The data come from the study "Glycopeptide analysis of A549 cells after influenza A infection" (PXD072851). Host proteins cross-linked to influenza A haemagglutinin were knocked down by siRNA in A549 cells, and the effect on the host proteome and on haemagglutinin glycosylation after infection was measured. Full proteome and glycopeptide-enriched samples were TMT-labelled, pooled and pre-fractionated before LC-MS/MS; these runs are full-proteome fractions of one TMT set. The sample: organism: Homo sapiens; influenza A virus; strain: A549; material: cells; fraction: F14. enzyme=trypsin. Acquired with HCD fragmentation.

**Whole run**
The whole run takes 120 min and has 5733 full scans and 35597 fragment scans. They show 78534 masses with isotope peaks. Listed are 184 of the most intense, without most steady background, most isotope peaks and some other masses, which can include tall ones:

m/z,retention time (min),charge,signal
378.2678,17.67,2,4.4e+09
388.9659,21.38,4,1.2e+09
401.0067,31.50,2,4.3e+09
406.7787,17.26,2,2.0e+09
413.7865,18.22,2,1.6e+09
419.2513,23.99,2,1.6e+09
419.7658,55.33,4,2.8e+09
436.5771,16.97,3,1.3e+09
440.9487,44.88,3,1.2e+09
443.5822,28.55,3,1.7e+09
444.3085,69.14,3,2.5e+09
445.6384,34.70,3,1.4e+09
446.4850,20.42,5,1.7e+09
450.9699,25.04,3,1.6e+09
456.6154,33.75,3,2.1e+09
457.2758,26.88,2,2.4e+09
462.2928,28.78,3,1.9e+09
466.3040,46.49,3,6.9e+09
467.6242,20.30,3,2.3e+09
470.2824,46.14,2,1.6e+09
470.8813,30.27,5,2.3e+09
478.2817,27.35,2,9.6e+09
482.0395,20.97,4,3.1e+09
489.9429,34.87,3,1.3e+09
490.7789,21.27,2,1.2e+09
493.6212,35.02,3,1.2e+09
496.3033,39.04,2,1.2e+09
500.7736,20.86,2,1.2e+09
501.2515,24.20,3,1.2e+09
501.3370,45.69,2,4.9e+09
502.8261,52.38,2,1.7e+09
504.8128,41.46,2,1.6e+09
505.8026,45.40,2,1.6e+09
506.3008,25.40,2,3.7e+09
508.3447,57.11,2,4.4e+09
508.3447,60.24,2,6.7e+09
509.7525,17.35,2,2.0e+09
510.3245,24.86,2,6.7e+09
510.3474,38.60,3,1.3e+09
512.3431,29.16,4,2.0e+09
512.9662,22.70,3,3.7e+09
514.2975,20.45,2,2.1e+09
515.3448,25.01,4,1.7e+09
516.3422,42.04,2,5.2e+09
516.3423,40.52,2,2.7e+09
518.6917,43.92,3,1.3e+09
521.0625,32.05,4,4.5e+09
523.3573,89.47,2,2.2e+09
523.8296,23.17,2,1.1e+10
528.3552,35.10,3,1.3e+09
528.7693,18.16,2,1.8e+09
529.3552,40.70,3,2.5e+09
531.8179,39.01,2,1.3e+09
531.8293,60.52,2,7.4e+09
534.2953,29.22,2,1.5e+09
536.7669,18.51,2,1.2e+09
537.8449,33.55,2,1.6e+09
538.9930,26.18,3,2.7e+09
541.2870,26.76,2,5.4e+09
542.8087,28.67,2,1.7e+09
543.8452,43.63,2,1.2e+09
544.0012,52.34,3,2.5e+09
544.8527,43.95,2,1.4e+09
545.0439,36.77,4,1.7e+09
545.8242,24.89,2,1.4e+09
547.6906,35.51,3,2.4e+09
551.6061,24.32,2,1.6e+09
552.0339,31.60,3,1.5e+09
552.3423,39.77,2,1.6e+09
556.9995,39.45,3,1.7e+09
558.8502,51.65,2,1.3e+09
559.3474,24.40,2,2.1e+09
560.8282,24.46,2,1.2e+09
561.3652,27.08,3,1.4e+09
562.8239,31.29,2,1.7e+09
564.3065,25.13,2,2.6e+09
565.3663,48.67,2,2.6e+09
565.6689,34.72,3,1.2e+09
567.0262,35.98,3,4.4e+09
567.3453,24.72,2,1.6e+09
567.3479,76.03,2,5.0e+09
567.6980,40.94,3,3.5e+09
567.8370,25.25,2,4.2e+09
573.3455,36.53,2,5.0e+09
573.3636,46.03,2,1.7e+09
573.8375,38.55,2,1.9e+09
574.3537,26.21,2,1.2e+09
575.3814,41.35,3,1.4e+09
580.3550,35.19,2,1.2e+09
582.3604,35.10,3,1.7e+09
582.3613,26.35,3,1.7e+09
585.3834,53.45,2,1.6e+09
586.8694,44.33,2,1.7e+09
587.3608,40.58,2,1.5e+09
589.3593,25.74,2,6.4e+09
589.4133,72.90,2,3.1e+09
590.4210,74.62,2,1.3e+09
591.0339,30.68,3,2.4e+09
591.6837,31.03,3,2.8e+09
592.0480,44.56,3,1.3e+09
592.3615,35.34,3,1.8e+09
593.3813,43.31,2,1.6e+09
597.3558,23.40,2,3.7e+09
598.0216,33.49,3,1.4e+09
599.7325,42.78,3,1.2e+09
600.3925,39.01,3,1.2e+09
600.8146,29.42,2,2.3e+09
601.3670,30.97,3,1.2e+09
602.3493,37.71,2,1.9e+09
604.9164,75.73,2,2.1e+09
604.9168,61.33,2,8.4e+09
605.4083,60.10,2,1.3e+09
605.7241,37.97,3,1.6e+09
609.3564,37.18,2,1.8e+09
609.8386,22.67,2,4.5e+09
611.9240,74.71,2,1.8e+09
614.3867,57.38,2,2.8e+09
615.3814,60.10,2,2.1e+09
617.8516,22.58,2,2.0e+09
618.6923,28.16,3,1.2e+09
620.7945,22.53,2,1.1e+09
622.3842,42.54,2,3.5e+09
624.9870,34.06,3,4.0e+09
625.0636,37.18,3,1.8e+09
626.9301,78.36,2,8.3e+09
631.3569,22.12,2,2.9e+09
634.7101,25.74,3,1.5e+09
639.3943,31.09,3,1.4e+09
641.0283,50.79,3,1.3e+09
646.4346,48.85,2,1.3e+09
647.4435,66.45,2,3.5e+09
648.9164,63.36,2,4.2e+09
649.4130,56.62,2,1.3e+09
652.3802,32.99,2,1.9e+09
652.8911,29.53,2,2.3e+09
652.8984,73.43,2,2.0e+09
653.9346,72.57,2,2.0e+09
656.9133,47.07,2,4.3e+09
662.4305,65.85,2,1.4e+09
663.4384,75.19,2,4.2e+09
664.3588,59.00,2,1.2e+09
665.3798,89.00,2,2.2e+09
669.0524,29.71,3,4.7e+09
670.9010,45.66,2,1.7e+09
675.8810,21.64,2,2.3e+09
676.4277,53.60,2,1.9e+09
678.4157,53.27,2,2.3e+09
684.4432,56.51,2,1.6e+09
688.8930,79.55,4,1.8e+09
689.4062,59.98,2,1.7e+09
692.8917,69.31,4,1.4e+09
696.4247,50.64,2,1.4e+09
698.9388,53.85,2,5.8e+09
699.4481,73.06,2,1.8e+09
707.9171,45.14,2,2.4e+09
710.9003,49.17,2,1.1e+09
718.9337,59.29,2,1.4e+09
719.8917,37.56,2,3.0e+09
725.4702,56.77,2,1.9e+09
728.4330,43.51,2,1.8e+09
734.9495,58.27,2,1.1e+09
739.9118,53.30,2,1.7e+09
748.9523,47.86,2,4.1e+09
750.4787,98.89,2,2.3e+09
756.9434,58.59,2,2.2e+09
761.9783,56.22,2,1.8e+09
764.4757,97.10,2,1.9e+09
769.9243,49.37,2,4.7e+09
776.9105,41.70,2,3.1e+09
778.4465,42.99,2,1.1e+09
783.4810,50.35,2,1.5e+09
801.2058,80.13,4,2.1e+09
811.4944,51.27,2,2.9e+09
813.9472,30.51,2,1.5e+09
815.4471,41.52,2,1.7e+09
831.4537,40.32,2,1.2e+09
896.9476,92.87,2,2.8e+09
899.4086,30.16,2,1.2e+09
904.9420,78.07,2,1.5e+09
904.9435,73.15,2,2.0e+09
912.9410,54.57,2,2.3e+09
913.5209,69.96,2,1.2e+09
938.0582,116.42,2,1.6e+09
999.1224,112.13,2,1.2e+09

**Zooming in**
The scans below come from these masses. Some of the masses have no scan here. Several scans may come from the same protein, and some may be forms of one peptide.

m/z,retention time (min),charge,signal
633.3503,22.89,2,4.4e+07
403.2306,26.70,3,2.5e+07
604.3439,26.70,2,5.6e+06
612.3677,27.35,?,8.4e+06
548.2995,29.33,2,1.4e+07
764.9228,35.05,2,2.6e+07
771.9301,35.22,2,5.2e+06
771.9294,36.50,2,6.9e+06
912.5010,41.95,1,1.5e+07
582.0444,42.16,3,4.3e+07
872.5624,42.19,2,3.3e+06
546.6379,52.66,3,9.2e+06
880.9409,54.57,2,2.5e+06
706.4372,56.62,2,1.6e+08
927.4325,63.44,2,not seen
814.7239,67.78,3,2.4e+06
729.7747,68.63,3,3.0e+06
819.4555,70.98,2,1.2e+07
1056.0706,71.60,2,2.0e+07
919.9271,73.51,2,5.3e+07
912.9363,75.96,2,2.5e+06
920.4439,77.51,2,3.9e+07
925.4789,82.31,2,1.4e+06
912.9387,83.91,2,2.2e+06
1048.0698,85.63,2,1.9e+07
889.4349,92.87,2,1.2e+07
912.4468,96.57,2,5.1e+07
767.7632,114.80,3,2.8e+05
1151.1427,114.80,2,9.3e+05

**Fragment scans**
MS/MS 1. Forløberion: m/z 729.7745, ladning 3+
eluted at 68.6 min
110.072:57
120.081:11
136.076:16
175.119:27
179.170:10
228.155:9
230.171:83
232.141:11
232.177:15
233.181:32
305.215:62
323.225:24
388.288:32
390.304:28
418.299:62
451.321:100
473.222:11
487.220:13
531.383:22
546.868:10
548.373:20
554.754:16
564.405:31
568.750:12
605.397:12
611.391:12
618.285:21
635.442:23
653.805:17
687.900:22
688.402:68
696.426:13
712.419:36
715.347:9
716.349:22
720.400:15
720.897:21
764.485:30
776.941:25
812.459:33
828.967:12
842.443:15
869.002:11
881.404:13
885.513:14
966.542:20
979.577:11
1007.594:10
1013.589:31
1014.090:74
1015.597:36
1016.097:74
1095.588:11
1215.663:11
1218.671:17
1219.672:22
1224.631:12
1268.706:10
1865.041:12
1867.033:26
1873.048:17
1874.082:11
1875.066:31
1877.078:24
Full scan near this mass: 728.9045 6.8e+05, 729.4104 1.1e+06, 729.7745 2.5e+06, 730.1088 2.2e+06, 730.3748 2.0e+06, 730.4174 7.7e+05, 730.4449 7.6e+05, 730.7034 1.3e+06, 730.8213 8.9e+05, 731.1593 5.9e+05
Interpreted peaks:
- 451.321: y1
- 564.405: y2
- 635.442: y3
- 764.485: y4
- 966.542: y6
- 1095.588: y7
- 1224.631: y8
- 828.967: y9++
- 885.513: y10++
- 418.299: b1
- 531.383: b2
- 546.868: b4++
- 611.391: b5++
- 712.419: b7++
- 776.941: b8++
- 812.459: b9++
- 869.002: b10++
- 390.304: a1
- 305.215: whole tag
Best match: [+304.2071]-ILK[+304.2071]EESDEALK[+304.2071], probability 90% or [+304.2071]-ILEK[+304.2071]ESDEALK[+304.2071], probability 10%
More than one peptide fits the precursor and some of the fragments.
Source protein: Non-structural protein 1 (NS1, A0A516TQ85, Influenza A virus)

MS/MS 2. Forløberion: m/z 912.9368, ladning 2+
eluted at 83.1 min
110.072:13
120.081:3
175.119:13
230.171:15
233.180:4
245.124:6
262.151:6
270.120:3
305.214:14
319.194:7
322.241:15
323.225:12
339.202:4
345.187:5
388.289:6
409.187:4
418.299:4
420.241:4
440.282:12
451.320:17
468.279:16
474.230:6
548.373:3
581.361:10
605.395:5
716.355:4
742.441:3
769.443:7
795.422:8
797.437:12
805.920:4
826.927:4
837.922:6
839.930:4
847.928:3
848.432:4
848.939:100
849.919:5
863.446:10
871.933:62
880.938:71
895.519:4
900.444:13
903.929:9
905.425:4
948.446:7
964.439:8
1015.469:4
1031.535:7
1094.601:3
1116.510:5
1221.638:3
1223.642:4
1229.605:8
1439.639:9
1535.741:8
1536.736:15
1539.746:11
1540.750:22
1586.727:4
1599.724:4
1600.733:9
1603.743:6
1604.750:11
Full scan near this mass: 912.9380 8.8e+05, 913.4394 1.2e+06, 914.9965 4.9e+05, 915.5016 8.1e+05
Interpreted peaks: no ion series assigned
Best match: not identified

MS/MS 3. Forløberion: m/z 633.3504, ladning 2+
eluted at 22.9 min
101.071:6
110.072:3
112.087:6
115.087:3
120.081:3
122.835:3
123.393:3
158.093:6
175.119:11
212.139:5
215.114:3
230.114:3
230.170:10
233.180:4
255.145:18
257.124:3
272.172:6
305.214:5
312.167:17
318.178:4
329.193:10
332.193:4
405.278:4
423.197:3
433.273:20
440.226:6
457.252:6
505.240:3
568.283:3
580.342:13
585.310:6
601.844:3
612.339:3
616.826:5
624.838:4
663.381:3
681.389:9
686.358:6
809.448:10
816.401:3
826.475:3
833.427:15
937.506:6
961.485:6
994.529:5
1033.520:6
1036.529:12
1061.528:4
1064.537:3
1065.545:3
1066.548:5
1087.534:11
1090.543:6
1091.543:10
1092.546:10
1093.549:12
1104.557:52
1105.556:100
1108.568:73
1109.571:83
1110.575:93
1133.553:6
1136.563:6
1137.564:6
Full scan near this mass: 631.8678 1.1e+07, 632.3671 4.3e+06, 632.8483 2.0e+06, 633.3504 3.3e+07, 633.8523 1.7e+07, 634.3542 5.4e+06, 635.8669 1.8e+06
Interpreted peaks:
- 175.119: y1
- 272.172: y2
- 329.193: y3
- 457.252: y4
- 585.310: y5
- 686.358: y6
- 833.427: y7
- 433.273: b1
- 580.342: b2
- 681.389: b3
- 809.448: b4
- 937.506: b5
- 994.529: b6
- 158.093: y1-NH3
- 255.145: y2-NH3
- 312.167: y3-NH3
- 440.226: y4-NH3
- 568.283: y5-NH3
- 816.401: y7-NH3
- 663.381: b3-H2O
- 405.278: a1
- 624.838: precursor-NH3++
- 505.240: int. FTQQ
- 101.071: imm Q
- 112.087: imm R-NH3
- 120.081: imm F
- 305.214: whole tag
Best match: [+304.2071]-QFTQQGPR, probability 99%
Source protein: Tropomodulin-3 (TMOD3, Q9NYL9)

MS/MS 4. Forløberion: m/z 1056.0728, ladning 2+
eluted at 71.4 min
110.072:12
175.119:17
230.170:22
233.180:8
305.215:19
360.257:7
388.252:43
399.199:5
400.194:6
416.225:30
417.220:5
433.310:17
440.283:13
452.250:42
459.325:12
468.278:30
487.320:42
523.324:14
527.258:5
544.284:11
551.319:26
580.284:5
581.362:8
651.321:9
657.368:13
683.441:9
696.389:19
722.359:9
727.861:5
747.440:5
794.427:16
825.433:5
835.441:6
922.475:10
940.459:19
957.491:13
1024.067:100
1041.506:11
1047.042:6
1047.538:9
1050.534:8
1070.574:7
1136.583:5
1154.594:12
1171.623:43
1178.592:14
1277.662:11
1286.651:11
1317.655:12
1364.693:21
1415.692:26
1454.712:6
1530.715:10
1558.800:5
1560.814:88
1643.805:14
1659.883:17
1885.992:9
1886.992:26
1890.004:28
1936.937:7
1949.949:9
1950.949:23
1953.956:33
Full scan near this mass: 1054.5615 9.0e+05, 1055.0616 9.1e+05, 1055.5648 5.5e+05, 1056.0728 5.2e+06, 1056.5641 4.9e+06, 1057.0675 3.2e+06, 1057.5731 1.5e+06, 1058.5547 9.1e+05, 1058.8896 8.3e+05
Interpreted peaks:
- 175.119: y1
- 417.220: y3
- 580.284: y4
- 651.321: y5
- 722.359: y6
- 835.441: y7
- 922.475: y8
- 1050.534: y9
- 1178.592: y10
- 1277.662: y11
- 1364.693: y12
- 1560.814: y14
- 1659.883: y15
- 452.250: b1
- 551.319: b2
- 747.440: b4
- 400.194: y3-NH3
- 487.320: b2-CH4SO
- 683.441: b4-CH4SO
- 523.324: a2
- 1024.067: precursor-CH4SO++
- 305.215: whole tag
Best match: [+304.2071]-M[+15.9949]VPVSVQQSLAAYNQR, probability 90%
Source protein: Programmed cell death 6-interacting protein (PDCD6IP, Q8WUM4)

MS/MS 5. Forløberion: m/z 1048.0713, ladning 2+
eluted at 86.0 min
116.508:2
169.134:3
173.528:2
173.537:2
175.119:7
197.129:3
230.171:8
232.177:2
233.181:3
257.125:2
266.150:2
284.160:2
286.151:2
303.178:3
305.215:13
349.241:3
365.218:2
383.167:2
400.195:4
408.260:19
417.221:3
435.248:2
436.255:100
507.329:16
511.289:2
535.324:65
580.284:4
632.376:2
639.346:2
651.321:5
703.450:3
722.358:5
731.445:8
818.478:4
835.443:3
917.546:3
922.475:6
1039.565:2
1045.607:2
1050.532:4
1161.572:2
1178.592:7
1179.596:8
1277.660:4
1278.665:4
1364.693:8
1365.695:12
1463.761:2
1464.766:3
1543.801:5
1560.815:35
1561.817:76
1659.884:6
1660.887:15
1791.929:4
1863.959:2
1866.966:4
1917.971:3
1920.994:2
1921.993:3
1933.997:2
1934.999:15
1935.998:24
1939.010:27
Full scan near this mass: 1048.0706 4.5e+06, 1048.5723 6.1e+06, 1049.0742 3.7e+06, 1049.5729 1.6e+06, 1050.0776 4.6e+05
Compared with scan 4, the neutral mass is about 16.00 Da lighter. The peaks in common include scan 4's y7, y8, y9, y10, y11, y12, y14 and y15. Moved by the same mass: that scan's b1 to 436.255, b2 to 535.324, b4 to 731.445.
Interpreted peaks:
- 175.119: y1
- 303.178: y2
- 417.221: y3
- 580.284: y4
- 651.321: y5
- 722.358: y6
- 835.443: y7
- 922.475: y8
- 1050.532: y9
- 1178.592: y10
- 1277.660: y11
- 1364.693: y12
- 1463.761: y13
- 1560.815: y14
- 1659.884: y15
- 436.255: b1
- 535.324: b2
- 632.376: b3
- 731.445: b4
- 818.478: b5
- 917.546: b6
- 1045.607: b7
- 286.151: y2-NH3
- 400.195: y3-NH3
- 1161.572: y10-NH3
- 1543.801: y14-NH3
- 408.260: a1
- 507.329: a2
- 703.450: a4
- 1039.565: precursor-NH3++
- 169.134: int. VP-CO
- 197.129: int. VP
- 257.125: int. QQ
- 266.150: int. PVS-H2O
- 284.160: int. PVS
- 511.289: int. PVSVQ
- 639.346: int. PVSVQQ
- 305.215: whole tag
- 1179.596: y10 isotope
- 1278.665: y11 isotope
- 1365.695: y12 isotope
- 1464.766: y13 isotope
Best match: [+304.2071]-MVPVSVQQSLAAYNQR, probability 99%
Source protein: Programmed cell death 6-interacting protein (PDCD6IP, Q8WUM4)

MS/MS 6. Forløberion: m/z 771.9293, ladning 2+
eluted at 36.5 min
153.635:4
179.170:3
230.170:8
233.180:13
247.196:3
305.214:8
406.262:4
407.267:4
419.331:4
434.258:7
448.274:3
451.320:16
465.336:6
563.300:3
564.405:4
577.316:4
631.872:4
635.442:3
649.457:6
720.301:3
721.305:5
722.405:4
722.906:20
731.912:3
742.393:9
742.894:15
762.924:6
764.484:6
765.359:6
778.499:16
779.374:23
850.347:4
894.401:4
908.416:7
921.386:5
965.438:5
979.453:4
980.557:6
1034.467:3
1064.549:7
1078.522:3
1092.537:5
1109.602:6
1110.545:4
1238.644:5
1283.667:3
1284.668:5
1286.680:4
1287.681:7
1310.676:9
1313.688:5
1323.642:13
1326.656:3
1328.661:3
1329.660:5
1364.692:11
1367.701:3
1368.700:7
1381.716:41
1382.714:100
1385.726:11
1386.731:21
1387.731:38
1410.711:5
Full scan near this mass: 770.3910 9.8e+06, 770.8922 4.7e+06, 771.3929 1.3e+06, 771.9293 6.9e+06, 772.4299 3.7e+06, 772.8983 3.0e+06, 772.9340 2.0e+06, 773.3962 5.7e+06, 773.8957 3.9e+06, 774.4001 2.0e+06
Interpreted peaks:
- 451.320: y1
- 564.405: y2
- 635.442: y3
- 764.484: y4
- 980.557: y6
- 1109.602: y7
- 434.258: b1
- 563.300: b2
- 779.374: b4
- 908.416: b5
- 979.453: b6
- 1092.537: b7
- 406.262: a1
- 1064.549: a7
- 762.924: precursor-H2O++
- 305.214: whole tag
Best match: [+304.2071]-EETDEALK[+304.2071], probability 99%
Source protein: a variant or close relative of Non-structural protein 1 (NS1, A0A516TQ85, Influenza A virus)

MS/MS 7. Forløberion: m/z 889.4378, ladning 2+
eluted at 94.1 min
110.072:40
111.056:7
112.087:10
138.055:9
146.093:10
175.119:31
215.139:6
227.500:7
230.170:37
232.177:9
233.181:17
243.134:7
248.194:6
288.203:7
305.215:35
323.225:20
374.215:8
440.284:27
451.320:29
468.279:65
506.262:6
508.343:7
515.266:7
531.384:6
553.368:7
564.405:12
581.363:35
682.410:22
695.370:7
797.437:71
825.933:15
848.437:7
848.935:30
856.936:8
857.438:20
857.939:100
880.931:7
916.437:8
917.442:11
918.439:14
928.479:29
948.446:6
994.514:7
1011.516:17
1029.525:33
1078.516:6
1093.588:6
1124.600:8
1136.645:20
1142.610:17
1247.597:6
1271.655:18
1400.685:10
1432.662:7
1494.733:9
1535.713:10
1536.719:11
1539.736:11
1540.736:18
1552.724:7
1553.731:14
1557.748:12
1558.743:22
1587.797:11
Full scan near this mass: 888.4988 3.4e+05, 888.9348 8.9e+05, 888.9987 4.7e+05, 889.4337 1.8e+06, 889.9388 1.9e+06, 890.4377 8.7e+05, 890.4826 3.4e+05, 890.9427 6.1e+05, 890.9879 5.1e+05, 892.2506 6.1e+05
Interpreted peaks:
- 175.119: y1
- 468.279: b1
- 581.363: b2
- 682.410: b3
- 797.437: b4
- 928.479: b5
- 1029.525: b6
- 1142.610: b7
- 1271.655: b8
- 1400.685: b9
- 1011.516: b6-H2O
- 1124.600: b7-H2O
- 440.284: a1
- 553.368: a2
- 112.087: imm R-NH3
- 305.215: whole tag
Best match: [+304.2071]-YLTDMTLEEMAR isolated at M+1, probability 90%
Source protein: a variant or close relative of Non-structural protein 1 (NS1, A0A516TQ85, Influenza A virus)

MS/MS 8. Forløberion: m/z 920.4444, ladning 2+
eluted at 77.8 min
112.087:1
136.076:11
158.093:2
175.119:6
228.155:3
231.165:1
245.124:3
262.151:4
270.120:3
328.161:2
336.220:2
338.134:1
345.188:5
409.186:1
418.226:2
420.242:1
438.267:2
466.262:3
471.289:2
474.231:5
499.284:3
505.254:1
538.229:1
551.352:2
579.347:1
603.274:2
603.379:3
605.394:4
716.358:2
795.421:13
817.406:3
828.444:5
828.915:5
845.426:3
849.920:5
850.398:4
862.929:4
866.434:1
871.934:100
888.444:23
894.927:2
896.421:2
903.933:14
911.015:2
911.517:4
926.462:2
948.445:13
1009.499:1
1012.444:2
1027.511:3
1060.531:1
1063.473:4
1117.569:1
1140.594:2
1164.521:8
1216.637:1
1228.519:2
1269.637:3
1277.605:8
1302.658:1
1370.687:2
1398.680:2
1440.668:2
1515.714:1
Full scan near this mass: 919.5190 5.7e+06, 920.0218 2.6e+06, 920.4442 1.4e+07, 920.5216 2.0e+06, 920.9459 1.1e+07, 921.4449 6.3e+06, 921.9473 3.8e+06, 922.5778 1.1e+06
Interpreted peaks:
- 175.119: y1
- 262.151: y2
- 409.186: y3
- 538.229: y4
- 1012.444: y8
- 158.093: y1-NH3
- 245.124: y2-NH3
- 345.188: y3-CH4SO
- 474.231: y4-CH4SO
- 603.274: y5-CH4SO
- 716.358: y6-CH4SO
- 817.406: y7-CH4SO
- 948.445: y8-CH4SO
- 112.087: imm R-NH3
- 136.076: imm Y
Best match: [+304.2071]-YQTEMTLEEM[+15.9949]SR isolated at M+2, probability 70%
Source protein: a variant or close relative of Non-structural protein 1 (NS1, A0A516TQ85, Influenza A virus), if the peptide is right

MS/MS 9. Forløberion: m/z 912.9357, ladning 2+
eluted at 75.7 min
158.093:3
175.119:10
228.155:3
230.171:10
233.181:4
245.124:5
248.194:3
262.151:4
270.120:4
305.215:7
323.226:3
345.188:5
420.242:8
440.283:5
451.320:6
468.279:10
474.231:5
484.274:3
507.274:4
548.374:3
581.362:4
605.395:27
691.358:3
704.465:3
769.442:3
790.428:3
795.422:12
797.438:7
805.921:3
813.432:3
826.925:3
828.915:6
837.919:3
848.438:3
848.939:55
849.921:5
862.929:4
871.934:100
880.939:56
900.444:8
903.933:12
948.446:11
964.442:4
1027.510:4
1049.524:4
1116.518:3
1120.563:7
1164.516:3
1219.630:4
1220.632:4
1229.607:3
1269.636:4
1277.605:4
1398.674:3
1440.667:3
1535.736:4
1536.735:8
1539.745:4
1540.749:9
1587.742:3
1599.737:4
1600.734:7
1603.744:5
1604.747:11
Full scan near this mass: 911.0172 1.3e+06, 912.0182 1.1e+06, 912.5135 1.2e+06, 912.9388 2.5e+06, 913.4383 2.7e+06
Interpreted peaks: no ion series assigned
Best match: unknown

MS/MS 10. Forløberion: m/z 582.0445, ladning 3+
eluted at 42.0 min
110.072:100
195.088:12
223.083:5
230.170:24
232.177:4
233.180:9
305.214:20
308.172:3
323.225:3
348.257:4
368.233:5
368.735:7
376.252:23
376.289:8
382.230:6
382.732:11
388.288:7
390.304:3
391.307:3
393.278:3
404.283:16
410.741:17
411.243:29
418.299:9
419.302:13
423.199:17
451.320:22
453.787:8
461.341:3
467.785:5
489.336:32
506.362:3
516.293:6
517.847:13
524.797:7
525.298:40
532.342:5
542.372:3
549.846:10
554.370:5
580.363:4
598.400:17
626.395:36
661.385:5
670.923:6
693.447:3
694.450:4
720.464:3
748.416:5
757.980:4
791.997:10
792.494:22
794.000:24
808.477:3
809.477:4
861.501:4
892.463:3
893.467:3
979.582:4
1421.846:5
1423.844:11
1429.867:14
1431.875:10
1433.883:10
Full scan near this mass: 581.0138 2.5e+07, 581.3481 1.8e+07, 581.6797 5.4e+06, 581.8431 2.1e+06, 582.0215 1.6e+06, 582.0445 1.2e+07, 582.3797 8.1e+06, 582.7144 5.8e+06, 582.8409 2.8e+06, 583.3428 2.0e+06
Interpreted peaks:
- 451.320: y1
- 542.372: y4++
- 670.923: y6++
- 404.283: b1
- 532.342: b2
- 661.385: b3
- 748.416: b4
- 861.501: b5
- 376.289: a1
- 305.214: whole tag
Best match: [+304.2071]-VQESLK[+304.2071]K[+304.2071], probability 90%
Source protein: Programmed cell death 6-interacting protein (PDCD6IP, Q8WUM4) (or a close relative)

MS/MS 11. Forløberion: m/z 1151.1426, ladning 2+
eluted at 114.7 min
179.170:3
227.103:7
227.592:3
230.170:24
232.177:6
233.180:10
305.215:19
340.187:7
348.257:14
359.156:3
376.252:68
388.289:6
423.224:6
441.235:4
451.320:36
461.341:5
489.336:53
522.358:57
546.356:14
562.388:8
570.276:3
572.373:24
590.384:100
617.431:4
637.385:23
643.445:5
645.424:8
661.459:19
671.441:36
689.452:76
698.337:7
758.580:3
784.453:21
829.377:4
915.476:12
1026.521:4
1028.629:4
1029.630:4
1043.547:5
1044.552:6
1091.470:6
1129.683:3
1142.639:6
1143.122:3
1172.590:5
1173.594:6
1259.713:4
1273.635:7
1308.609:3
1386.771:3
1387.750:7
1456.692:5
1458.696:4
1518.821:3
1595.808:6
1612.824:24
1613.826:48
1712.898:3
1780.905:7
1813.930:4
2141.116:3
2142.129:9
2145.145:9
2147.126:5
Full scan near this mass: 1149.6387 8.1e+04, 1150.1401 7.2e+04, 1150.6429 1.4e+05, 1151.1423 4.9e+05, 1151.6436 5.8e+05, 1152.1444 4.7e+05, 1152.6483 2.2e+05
Interpreted peaks:
- 451.320: y1
- 522.358: y2
- 637.385: y3
- 784.453: y4
- 1043.547: y6
- 1172.590: y7
- 1273.635: y8
- 1612.824: y11
- 376.252: b1
- 489.336: b2
- 590.384: b3
- 689.452: b4
- 1028.629: b7
- 1129.683: b8
- 1386.771: b10
- 1026.521: y6-NH3
- 1595.808: y11-NH3
- 572.373: b3-H2O
- 671.441: b4-H2O
- 348.257: a1
- 461.341: a2
- 562.388: a3
- 661.459: a4
- 227.103: int. PE
- 340.187: int. PEL
- 359.156: int. TQ[+0.9840]Q
- 441.235: int. PELT
- 570.276: int. PELTQ[+0.9840]
- 698.337: int. PELTQ[+0.9840]Q
- 305.215: whole tag
- 1029.630: b7 isotope
- 1044.552: y6 isotope
- 1173.594: y7 isotope
Best match: [+304.2071]-ALTVPELTQ[+0.9840]QMFDAK[+304.2071], probability 85% or [+304.2071]-ALTVPELTQQ[+0.9840]MFDAK[+304.2071], probability 15%
The fragments leave the site open.
Source protein: Tubulin beta-3 chain (TUBB3, Q13509) (or a close relative)

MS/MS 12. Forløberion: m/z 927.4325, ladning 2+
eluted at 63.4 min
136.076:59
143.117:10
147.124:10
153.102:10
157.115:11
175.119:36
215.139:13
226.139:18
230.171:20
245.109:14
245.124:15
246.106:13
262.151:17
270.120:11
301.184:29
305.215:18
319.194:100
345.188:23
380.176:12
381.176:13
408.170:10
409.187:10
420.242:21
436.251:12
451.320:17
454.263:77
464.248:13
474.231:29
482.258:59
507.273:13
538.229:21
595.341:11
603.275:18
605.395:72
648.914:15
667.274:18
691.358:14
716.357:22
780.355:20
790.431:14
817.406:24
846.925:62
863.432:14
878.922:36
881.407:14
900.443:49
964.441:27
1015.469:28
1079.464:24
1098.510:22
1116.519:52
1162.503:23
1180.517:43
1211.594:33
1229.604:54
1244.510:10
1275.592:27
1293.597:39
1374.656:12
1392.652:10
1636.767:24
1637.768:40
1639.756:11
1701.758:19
Interpreted peaks:
- 175.119: y1
- 262.151: y2
- 409.187: y3
- 538.229: y4
- 667.274: y5
- 780.355: y6
- 881.407: y7
- 245.124: y2-NH3
- 345.188: y3-CH4SO
- 474.231: y4-CH4SO
- 603.275: y5-CH4SO
- 716.357: y6-CH4SO
- 817.406: y7-CH4SO
- 964.441: y8-CH4SO
- 136.076: imm Y
- 305.215: whole tag
Best match: [+304.2071]-YQTEM[+15.9949]TLEEM[+15.9949]SR, probability 85%
Source protein: a variant or close relative of Non-structural protein 1 (NS1, A0A516TQ85, Influenza A virus)

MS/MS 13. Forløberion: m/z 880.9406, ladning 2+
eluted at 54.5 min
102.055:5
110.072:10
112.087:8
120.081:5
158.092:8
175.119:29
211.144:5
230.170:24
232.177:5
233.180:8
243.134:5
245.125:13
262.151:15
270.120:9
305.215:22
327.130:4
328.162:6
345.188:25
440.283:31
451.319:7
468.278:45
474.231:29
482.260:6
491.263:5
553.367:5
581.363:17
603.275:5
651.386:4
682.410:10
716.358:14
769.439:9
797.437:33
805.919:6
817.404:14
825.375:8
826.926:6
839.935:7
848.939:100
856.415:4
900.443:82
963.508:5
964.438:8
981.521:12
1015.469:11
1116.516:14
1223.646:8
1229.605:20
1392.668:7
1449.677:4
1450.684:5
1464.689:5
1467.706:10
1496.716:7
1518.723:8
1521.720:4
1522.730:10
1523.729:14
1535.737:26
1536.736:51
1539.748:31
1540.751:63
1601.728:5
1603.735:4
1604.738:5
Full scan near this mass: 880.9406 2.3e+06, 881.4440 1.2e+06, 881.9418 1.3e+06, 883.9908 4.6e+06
Interpreted peaks:
- 175.119: y1
- 262.151: y2
- 468.278: b1
- 581.363: b2
- 1223.646: b8
- 158.092: y1-NH3
- 245.125: y2-NH3
- 345.188: y3-CH4SO
- 474.231: y4-CH4SO
- 603.275: y5-CH4SO
- 1116.516: y10-CH4SO
- 1229.605: y11-CH4SO
- 440.283: a1
- 553.367: a2
- 848.939: precursor-CH4SO++
- 102.055: imm E
- 112.087: imm R-NH3
- 305.215: whole tag
Best match: [+304.2071]-YISDITPEEM[+15.9949]SR, probability 70%
Source protein: a variant or close relative of Non-structural protein 1 (NS1, A0A516TQ85, Influenza A virus), if the peptide is right

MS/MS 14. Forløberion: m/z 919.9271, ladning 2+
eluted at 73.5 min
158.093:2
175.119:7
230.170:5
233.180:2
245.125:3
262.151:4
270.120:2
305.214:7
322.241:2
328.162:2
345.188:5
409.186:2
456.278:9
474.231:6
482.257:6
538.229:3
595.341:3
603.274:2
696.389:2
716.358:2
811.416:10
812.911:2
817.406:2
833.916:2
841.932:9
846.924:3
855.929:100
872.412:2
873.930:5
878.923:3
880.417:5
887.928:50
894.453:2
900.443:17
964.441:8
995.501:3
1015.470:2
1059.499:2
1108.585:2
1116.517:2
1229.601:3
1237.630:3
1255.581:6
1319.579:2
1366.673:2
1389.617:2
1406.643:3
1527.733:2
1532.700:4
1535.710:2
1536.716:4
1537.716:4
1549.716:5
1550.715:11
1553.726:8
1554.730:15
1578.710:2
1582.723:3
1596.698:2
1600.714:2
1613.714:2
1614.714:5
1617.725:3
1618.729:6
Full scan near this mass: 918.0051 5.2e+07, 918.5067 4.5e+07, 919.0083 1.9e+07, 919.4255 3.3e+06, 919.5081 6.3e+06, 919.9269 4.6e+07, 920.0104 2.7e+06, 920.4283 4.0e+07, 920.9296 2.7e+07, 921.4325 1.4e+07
Relative to scan 12, the neutral mass is about 15.01 Da lighter. Shared peaks include scan 12's y1, y2, y3 and y4.
Interpreted peaks:
- 175.119: y1
- 262.151: y2
- 409.186: y3
- 538.229: y4
- 1059.499: b6
- 158.093: y1-NH3
- 245.125: y2-NH3
- 345.188: y3-CH4SO
- 474.231: y4-CH4SO
- 603.274: y5-CH4SO
- 716.358: y6-CH4SO
- 817.406: y7-CH4SO
- 887.928: precursor-CH4SO++
- 305.214: whole tag
Best match: [+304.2071]-YQ[+0.9840]TEMTLEEM[+15.9949]SR, probability 65%
Source protein: a variant or close relative of Non-structural protein 1 (NS1, A0A516TQ85, Influenza A virus), if the peptide is right

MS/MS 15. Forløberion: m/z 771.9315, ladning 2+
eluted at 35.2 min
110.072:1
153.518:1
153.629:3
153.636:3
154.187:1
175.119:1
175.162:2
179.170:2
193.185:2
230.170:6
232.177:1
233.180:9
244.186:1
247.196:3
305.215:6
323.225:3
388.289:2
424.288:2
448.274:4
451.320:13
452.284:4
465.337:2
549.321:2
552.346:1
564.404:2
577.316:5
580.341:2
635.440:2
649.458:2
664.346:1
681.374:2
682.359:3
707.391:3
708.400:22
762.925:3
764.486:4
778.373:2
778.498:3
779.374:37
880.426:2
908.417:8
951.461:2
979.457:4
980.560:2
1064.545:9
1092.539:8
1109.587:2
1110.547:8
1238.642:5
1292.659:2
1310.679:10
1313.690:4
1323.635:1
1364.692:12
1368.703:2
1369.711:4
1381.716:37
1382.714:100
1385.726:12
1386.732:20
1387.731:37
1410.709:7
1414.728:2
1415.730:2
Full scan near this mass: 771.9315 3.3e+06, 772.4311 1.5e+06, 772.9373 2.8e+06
The same precursor as scan 6. Shared peaks include scan 6's b5, b6, b7, y1, y2, y3, y4 and y6.
Interpreted peaks:
- 451.320: y1
- 564.404: y2
- 635.440: y3
- 764.486: y4
- 980.560: y6
- 664.346: b3
- 779.374: b4
- 908.417: b5
- 979.457: b6
- 1092.539: b7
- 880.426: a5
- 951.461: a6
- 1064.545: a7
- 762.925: precursor-H2O++
- 305.215: whole tag
Best match: [+304.2071]-EETDEALK[+304.2071], probability 99%
Source protein: a variant or close relative of Non-structural protein 1 (NS1, A0A516TQ85, Influenza A virus)

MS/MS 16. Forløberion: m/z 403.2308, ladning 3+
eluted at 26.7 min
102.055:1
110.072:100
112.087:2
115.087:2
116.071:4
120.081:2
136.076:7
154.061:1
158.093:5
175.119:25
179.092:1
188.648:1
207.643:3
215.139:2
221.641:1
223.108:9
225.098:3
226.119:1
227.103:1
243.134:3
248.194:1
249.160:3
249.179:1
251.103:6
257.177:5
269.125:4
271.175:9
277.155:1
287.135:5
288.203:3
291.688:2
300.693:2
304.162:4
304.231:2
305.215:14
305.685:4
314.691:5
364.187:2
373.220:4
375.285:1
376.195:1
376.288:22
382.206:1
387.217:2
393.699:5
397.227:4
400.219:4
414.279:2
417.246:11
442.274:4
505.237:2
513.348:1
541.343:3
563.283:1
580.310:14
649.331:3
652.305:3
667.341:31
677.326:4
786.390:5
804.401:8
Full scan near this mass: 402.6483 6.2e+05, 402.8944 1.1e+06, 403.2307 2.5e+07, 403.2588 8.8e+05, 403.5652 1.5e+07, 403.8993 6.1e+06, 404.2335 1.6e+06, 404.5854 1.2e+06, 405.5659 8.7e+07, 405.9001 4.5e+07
Interpreted peaks:
- 175.119: y1
- 304.162: y2
- 417.246: y3
- 580.310: y4
- 667.341: y5
- 804.401: y6
- 541.343: b2
- 271.175: b2++
- 314.691: b3++
- 158.093: y1-NH3
- 287.135: y2-NH3
- 400.219: y3-NH3
- 563.283: y4-NH3
- 649.331: y5-H2O
- 786.390: y6-H2O
- 393.699: y6-H2O++
- 305.685: b3-H2O++
- 387.217: b4-H2O++
- 376.288: a1
- 513.348: a2
- 397.227: precursor-H2O+++
- 215.139: int. LE-CO
- 223.108: int. SY-CO
- 225.098: int. HS
- 243.134: int. LE
- 249.160: int. YL-CO
- 251.103: int. SY
- 277.155: int. YL
- 364.187: int. SYL
- 102.055: imm E
- 110.072: imm H
- 112.087: imm R-NH3
- 136.076: imm Y
- 305.215: whole tag
Best match: [+304.2071]-VHSYLER, probability 99%
Source protein: Lysine-specific histone demethylase 1A (KDM1A, O60341)

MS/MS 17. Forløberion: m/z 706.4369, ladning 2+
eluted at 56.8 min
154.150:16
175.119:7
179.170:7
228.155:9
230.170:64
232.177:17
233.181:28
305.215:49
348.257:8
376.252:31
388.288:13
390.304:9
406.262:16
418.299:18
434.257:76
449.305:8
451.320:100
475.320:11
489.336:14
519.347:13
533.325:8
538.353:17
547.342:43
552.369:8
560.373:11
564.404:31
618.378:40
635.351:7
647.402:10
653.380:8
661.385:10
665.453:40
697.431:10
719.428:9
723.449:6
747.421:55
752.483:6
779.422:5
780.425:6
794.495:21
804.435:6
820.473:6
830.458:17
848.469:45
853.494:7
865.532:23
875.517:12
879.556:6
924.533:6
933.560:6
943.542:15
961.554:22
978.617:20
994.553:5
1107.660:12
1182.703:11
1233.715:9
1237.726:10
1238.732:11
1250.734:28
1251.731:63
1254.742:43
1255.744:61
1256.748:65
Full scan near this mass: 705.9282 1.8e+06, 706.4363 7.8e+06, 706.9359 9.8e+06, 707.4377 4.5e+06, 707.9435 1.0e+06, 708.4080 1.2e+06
Interpreted peaks:
- 451.320: y1
- 564.404: y2
- 665.453: y3
- 794.495: y4
- 865.532: y5
- 978.617: y6
- 434.257: b1
- 547.342: b2
- 618.378: b3
- 747.421: b4
- 848.469: b5
- 961.554: b6
- 830.458: b5-H2O
- 943.542: b6-H2O
- 406.262: a1
- 519.347: a2
- 719.428: a4
- 820.473: a5
- 933.560: a6
- 697.431: precursor-H2O++
- 305.215: whole tag
Best match: [+304.2071]-ELAETIK[+304.2071], probability 99%
Source protein: DNA mismatch repair protein Msh6 (MSH6, P52701)

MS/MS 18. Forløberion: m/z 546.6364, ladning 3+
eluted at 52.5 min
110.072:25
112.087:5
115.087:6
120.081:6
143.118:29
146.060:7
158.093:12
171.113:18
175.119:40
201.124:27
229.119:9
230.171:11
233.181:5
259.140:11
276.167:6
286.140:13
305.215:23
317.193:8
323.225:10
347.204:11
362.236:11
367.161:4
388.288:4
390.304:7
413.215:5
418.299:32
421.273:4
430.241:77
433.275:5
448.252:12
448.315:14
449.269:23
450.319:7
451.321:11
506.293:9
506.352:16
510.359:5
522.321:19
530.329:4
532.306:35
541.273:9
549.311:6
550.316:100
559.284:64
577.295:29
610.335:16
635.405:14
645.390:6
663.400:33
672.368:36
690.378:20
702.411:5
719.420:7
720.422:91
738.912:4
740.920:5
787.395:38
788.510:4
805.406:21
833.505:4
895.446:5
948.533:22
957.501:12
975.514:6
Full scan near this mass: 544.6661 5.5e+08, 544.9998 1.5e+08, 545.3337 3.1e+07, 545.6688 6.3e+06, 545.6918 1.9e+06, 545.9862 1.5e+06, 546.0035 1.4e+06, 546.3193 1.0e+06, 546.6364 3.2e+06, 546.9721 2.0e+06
Interpreted peaks:
- 175.119: y1
- 276.167: y2
- 347.204: y3
- 448.252: y4
- 577.295: y5
- 690.378: y6
- 805.406: y7
- 975.514: y9
- 362.236: b1
- 449.269: b2
- 550.316: b3
- 663.400: b4
- 720.422: b5
- 833.505: b6
- 948.533: b7
- 158.093: y1-NH3
- 259.140: y2-NH3
- 430.241: y4-H2O
- 559.284: y5-H2O
- 672.368: y6-H2O
- 787.395: y7-H2O
- 957.501: y9-H2O
- 532.306: b3-H2O
- 645.390: b4-H2O
- 702.411: b5-H2O
- 421.273: a2
- 522.321: a3
- 635.405: a4
- 143.118: int. LG-CO
- 171.113: int. LG
- 201.124: int. LD-CO
- 229.119: int. LD
- 286.140: int. GLD
- 112.087: imm R-NH3
- 305.215: whole tag
Best match: [+304.2071]-GSTLGLDIETATR, probability 65% or [+304.2071]-SGTLGLDIETATR, probability 25%
More than one peptide fits the precursor and some of the fragments.
Source protein: Non-structural protein 1 (NS1, A0A516TQ85, Influenza A virus), if the peptide is right

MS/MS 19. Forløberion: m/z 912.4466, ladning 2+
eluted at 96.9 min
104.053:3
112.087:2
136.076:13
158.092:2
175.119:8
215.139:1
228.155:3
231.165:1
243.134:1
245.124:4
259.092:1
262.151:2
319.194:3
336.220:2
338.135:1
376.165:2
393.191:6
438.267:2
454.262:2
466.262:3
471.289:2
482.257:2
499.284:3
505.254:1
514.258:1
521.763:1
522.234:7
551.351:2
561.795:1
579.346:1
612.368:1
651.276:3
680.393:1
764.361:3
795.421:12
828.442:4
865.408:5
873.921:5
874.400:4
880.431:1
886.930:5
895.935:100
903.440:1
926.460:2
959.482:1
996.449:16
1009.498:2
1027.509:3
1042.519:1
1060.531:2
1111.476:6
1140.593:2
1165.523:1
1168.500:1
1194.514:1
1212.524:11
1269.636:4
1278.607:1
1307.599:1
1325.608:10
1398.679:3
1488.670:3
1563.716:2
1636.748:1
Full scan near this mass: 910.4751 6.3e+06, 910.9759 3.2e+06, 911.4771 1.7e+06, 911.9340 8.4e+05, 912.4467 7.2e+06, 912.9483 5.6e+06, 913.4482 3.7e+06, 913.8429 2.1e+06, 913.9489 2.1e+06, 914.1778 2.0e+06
Interpreted peaks:
- 175.119: y1
- 262.151: y2
- 393.191: y3
- 522.234: y4
- 651.276: y5
- 764.361: y6
- 865.408: y7
- 996.449: y8
- 158.092: y1-NH3
- 245.124: y2-NH3
- 376.165: y3-NH3
- 104.053: imm M
- 112.087: imm R-NH3
- 136.076: imm Y
Best match: [+304.2071]-YQTEMTLEEMSR isolated at M+2, probability 95%
Source protein: a variant or close relative of Non-structural protein 1 (NS1, A0A516TQ85, Influenza A virus)

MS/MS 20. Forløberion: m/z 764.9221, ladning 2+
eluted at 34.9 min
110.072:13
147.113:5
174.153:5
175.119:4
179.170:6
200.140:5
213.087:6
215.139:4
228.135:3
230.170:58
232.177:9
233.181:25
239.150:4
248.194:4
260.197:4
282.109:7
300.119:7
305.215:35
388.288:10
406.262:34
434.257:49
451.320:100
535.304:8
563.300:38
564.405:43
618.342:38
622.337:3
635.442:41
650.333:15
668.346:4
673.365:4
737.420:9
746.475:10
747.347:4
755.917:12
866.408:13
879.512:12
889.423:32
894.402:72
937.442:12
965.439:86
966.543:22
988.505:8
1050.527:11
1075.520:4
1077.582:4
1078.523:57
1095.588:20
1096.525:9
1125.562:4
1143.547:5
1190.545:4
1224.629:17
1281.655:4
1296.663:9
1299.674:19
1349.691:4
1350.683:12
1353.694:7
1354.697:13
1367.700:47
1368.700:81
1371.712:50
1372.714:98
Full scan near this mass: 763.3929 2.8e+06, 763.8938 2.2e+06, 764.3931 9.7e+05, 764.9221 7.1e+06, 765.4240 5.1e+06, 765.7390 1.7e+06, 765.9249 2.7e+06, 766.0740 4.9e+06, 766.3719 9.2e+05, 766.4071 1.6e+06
Against scan 1, this peptide measures about 658.47 Da lighter. Shared peaks include that scan's y1, y2, y3, y6 and y7.
Interpreted peaks:
- 451.320: y1
- 564.405: y2
- 635.442: y3
- 879.512: y5
- 966.543: y6
- 1095.588: y7
- 434.257: b1
- 563.300: b2
- 650.333: b3
- 894.402: b5
- 965.439: b6
- 1078.523: b7
- 746.475: y4-H2O
- 1077.582: y7-H2O
- 747.347: b4-H2O
- 406.262: a1
- 535.304: a2
- 622.337: a3
- 866.408: a5
- 937.442: a6
- 1050.527: a7
- 755.917: precursor-H2O++
- 305.215: whole tag
Best match: [+304.2071]-EESDEALK[+304.2071], probability 65% or [+304.2071]-EESDEAIK[+304.2071], probability 35%
I/L variants: identical fragment masses.
Source protein: Non-structural protein 1 (NS1, A0A516TQ85, Influenza A virus)

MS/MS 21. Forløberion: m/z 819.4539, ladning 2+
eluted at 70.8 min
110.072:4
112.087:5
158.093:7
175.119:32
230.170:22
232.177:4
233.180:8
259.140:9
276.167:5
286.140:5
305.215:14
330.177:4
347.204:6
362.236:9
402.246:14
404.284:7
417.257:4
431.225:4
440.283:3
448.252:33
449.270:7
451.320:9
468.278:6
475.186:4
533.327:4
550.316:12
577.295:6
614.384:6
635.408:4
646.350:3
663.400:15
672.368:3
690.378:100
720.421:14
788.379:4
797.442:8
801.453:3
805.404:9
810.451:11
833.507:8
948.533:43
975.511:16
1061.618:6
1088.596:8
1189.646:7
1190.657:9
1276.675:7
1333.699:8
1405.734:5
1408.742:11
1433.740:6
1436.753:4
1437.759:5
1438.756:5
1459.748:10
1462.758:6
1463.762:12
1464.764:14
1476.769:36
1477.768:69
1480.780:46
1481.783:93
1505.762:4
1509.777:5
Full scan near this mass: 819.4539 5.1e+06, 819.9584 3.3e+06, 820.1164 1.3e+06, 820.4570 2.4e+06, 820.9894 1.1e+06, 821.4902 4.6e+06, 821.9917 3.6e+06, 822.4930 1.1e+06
Interpreted peaks:
- 175.119: y1
- 276.167: y2
- 347.204: y3
- 448.252: y4
- 577.295: y5
- 690.378: y6
- 805.404: y7
- 975.511: y9
- 1088.596: y10
- 1189.646: y11
- 1276.675: y12
- 362.236: b1
- 449.270: b2
- 550.316: b3
- 663.400: b4
- 720.421: b5
- 833.507: b6
- 948.533: b7
- 1061.618: b8
- 1190.657: b9
- 158.093: y1-NH3
- 259.140: y2-NH3
- 330.177: y3-NH3
- 431.225: y4-NH3
- 672.368: y6-H2O
- 788.379: y7-NH3
- 635.408: a4
- 810.451: precursor-H2O++
- 286.140: int. GLD
- 112.087: imm R-NH3
- 305.215: whole tag
Best match: [+304.2071]-GSTLGLDIETATR, probability 99%
Source protein: Non-structural protein 1 (NS1, A0A516TQ85, Influenza A virus)

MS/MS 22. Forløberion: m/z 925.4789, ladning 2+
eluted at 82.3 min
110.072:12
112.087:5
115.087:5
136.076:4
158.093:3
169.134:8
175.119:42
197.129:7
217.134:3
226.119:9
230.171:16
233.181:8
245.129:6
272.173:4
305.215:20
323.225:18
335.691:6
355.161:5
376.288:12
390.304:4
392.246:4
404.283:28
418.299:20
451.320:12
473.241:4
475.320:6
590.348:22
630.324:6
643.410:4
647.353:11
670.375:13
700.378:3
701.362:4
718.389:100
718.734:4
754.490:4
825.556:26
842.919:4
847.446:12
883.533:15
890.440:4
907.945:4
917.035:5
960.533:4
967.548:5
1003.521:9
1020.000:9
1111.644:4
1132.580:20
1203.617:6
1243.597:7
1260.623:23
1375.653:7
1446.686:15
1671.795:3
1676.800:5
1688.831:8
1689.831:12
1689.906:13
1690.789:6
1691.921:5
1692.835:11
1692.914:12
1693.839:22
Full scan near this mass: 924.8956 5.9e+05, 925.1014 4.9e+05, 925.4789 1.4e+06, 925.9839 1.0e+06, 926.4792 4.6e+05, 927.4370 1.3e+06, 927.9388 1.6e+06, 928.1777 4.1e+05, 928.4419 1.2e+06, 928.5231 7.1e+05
Interpreted peaks:
- 175.119: y1
- 647.353: y5
- 718.389: y6
- 890.440: y8
- 1003.521: y9
- 1260.623: y11
- 1375.653: y12
- 1446.686: y13
- 404.283: b1
- 475.320: b2
- 590.348: b3
- 847.446: b5
- 960.533: b6
- 1132.580: b8
- 1203.617: b9
- 158.093: y1-NH3
- 630.324: y5-NH3
- 700.378: y6-H2O
- 701.362: y6-NH3
- 1243.597: y11-NH3
- 376.288: a1
- 217.134: int. PF-CO
- 245.129: int. PF
- 473.241: int. PFLD
- 112.087: imm R-NH3
- 305.215: whole tag
Best match: [+304.2071]-VADQELGDAPFLDR, probability 90%
Source protein: Non-structural protein 1 (NS1, A0A516TQ85, Influenza A virus)
Probably co-isolated: [+304.2071]-STFVLDEFK[+304.2071]R (2+), giving y3 754.490, y4 883.533, b6 967.548, y6 1111.644

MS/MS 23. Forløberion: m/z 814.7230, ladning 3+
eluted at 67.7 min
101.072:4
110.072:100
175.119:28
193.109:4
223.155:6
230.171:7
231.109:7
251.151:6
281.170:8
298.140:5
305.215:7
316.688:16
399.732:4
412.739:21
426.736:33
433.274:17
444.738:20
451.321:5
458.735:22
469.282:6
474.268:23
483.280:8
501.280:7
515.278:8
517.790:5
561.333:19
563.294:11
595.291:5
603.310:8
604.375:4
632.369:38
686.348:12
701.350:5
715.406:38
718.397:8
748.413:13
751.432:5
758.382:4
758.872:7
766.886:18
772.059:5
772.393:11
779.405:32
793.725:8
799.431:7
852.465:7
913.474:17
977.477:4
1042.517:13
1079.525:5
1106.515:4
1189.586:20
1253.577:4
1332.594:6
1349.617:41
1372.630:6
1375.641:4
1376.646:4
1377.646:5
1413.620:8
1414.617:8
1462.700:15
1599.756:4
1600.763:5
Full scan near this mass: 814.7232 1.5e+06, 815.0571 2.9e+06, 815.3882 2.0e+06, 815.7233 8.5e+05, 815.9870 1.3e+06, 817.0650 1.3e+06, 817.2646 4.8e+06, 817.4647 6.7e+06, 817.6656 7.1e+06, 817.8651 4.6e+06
Interpreted peaks:
- 175.119: y1
- 474.268: y4
- 603.310: y5
- 977.477: y8
- 1106.515: y9
- 1253.577: y10
- 1413.620: y11
- 433.274: b1
- 561.333: b2
- 632.369: b3
- 779.405: b4
- 458.735: b5++
- 515.278: b6++
- 1189.586: b7
- 595.291: b7++
- 686.348: y6-CH4SO
- 799.431: y7-CH4SO
- 913.474: y8-CH4SO
- 1042.517: y9-CH4SO
- 1349.617: y11-CH4SO
- 1462.700: y12-CH4SO
- 1599.756: y13-CH4SO
- 715.406: b4-CH4SO
- 852.465: b5-CH4SO
- 604.375: a3
- 223.155: int. HL-CO
- 251.151: int. HL
- 101.072: imm Q
- 110.072: imm H
- 305.215: whole tag
- 1414.617: y11 isotope
- 1600.763: y13-CH4SO isotope
Best match: [+304.2071]-QQAM[+15.9949]HLC[+57.0215]FENLM[+15.9949]EGIER, probability 99%
Source protein: Exportin-7 (XPO7, Q9UIA9)

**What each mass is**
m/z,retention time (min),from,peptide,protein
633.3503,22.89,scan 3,[+304.2071]-QFTQQGPR,TMOD3
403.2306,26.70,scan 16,[+304.2071]-VHSYLER,KDM1A
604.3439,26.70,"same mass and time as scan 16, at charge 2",[+304.2071]-VHSYLER,KDM1A
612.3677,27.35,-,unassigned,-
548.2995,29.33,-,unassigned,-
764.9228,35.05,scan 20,[+304.2071]-EESDEALK[+304.2071] (I or L uncertain),NS1
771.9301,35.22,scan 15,[+304.2071]-EETDEALK[+304.2071],a variant or close relative of NS1
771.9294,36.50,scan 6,[+304.2071]-EETDEALK[+304.2071],a variant or close relative of NS1
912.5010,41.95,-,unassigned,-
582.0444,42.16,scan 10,[+304.2071]-VQESLK[+304.2071]K[+304.2071],PDCD6IP (or a close relative)
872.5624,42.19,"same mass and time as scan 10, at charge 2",[+304.2071]-VQESLK[+304.2071]K[+304.2071],PDCD6IP (or a close relative)
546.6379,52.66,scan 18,[+304.2071]-GSTLGLDIETATR (uncertain),"NS1, if the peptide is right"
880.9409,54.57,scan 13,[+304.2071]-YISDITPEEM[+15.9949]SR (uncertain),"a variant or close relative of NS1, if the peptide is right"
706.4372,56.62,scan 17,[+304.2071]-ELAETIK[+304.2071],MSH6
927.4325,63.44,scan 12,[+304.2071]-YQTEM[+15.9949]TLEEM[+15.9949]SR,a variant or close relative of NS1
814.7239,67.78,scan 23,[+304.2071]-QQAM[+15.9949]HLC[+57.0215]FENLM[+15.9949]EGIER,XPO7
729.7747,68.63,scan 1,[+304.2071]-ILK[+304.2071]EESDEALK[+304.2071],NS1
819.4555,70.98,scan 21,[+304.2071]-GSTLGLDIETATR,NS1
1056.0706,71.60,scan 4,[+304.2071]-M[+15.9949]VPVSVQQSLAAYNQR,PDCD6IP
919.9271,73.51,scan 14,[+304.2071]-YQ[+0.9840]TEMTLEEM[+15.9949]SR (uncertain),"a variant or close relative of NS1, if the peptide is right"
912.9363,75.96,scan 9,unassigned,-
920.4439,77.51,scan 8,[+304.2071]-YQTEMTLEEM[+15.9949]SR isolated at M+2 (uncertain),"a variant or close relative of NS1, if the peptide is right"
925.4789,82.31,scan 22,[+304.2071]-VADQELGDAPFLDR,NS1
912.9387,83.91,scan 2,unassigned,-
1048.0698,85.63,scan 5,[+304.2071]-MVPVSVQQSLAAYNQR,PDCD6IP
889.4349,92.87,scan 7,[+304.2071]-YLTDMTLEEMAR isolated at M+1,a variant or close relative of NS1
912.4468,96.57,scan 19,[+304.2071]-YQTEMTLEEMSR isolated at M+2,a variant or close relative of NS1
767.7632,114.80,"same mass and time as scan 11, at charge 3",[+304.2071]-ALTVPELTQ[+0.9840]QMFDAK[+304.2071] (site uncertain),TUBB3 (or a close relative)
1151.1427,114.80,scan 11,[+304.2071]-ALTVPELTQ[+0.9840]QMFDAK[+304.2071] (site uncertain),TUBB3 (or a close relative)

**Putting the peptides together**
- Scans 1, 6, 7, 12, 15, 19, 20, 21 and 22: 7 peptides of Non-structural protein 1 (NS1, A0A516TQ85, Influenza A virus) or of its close relatives. Scans 8, 13, 14 and 18 may belong here too.
- Scans 4, 5 and 10: 2 peptides of Programmed cell death 6-interacting protein (PDCD6IP, Q8WUM4). These scans cover residues 358-373 and 615-621 of its 868 residues. 1 of the peptides could also come from a close relative.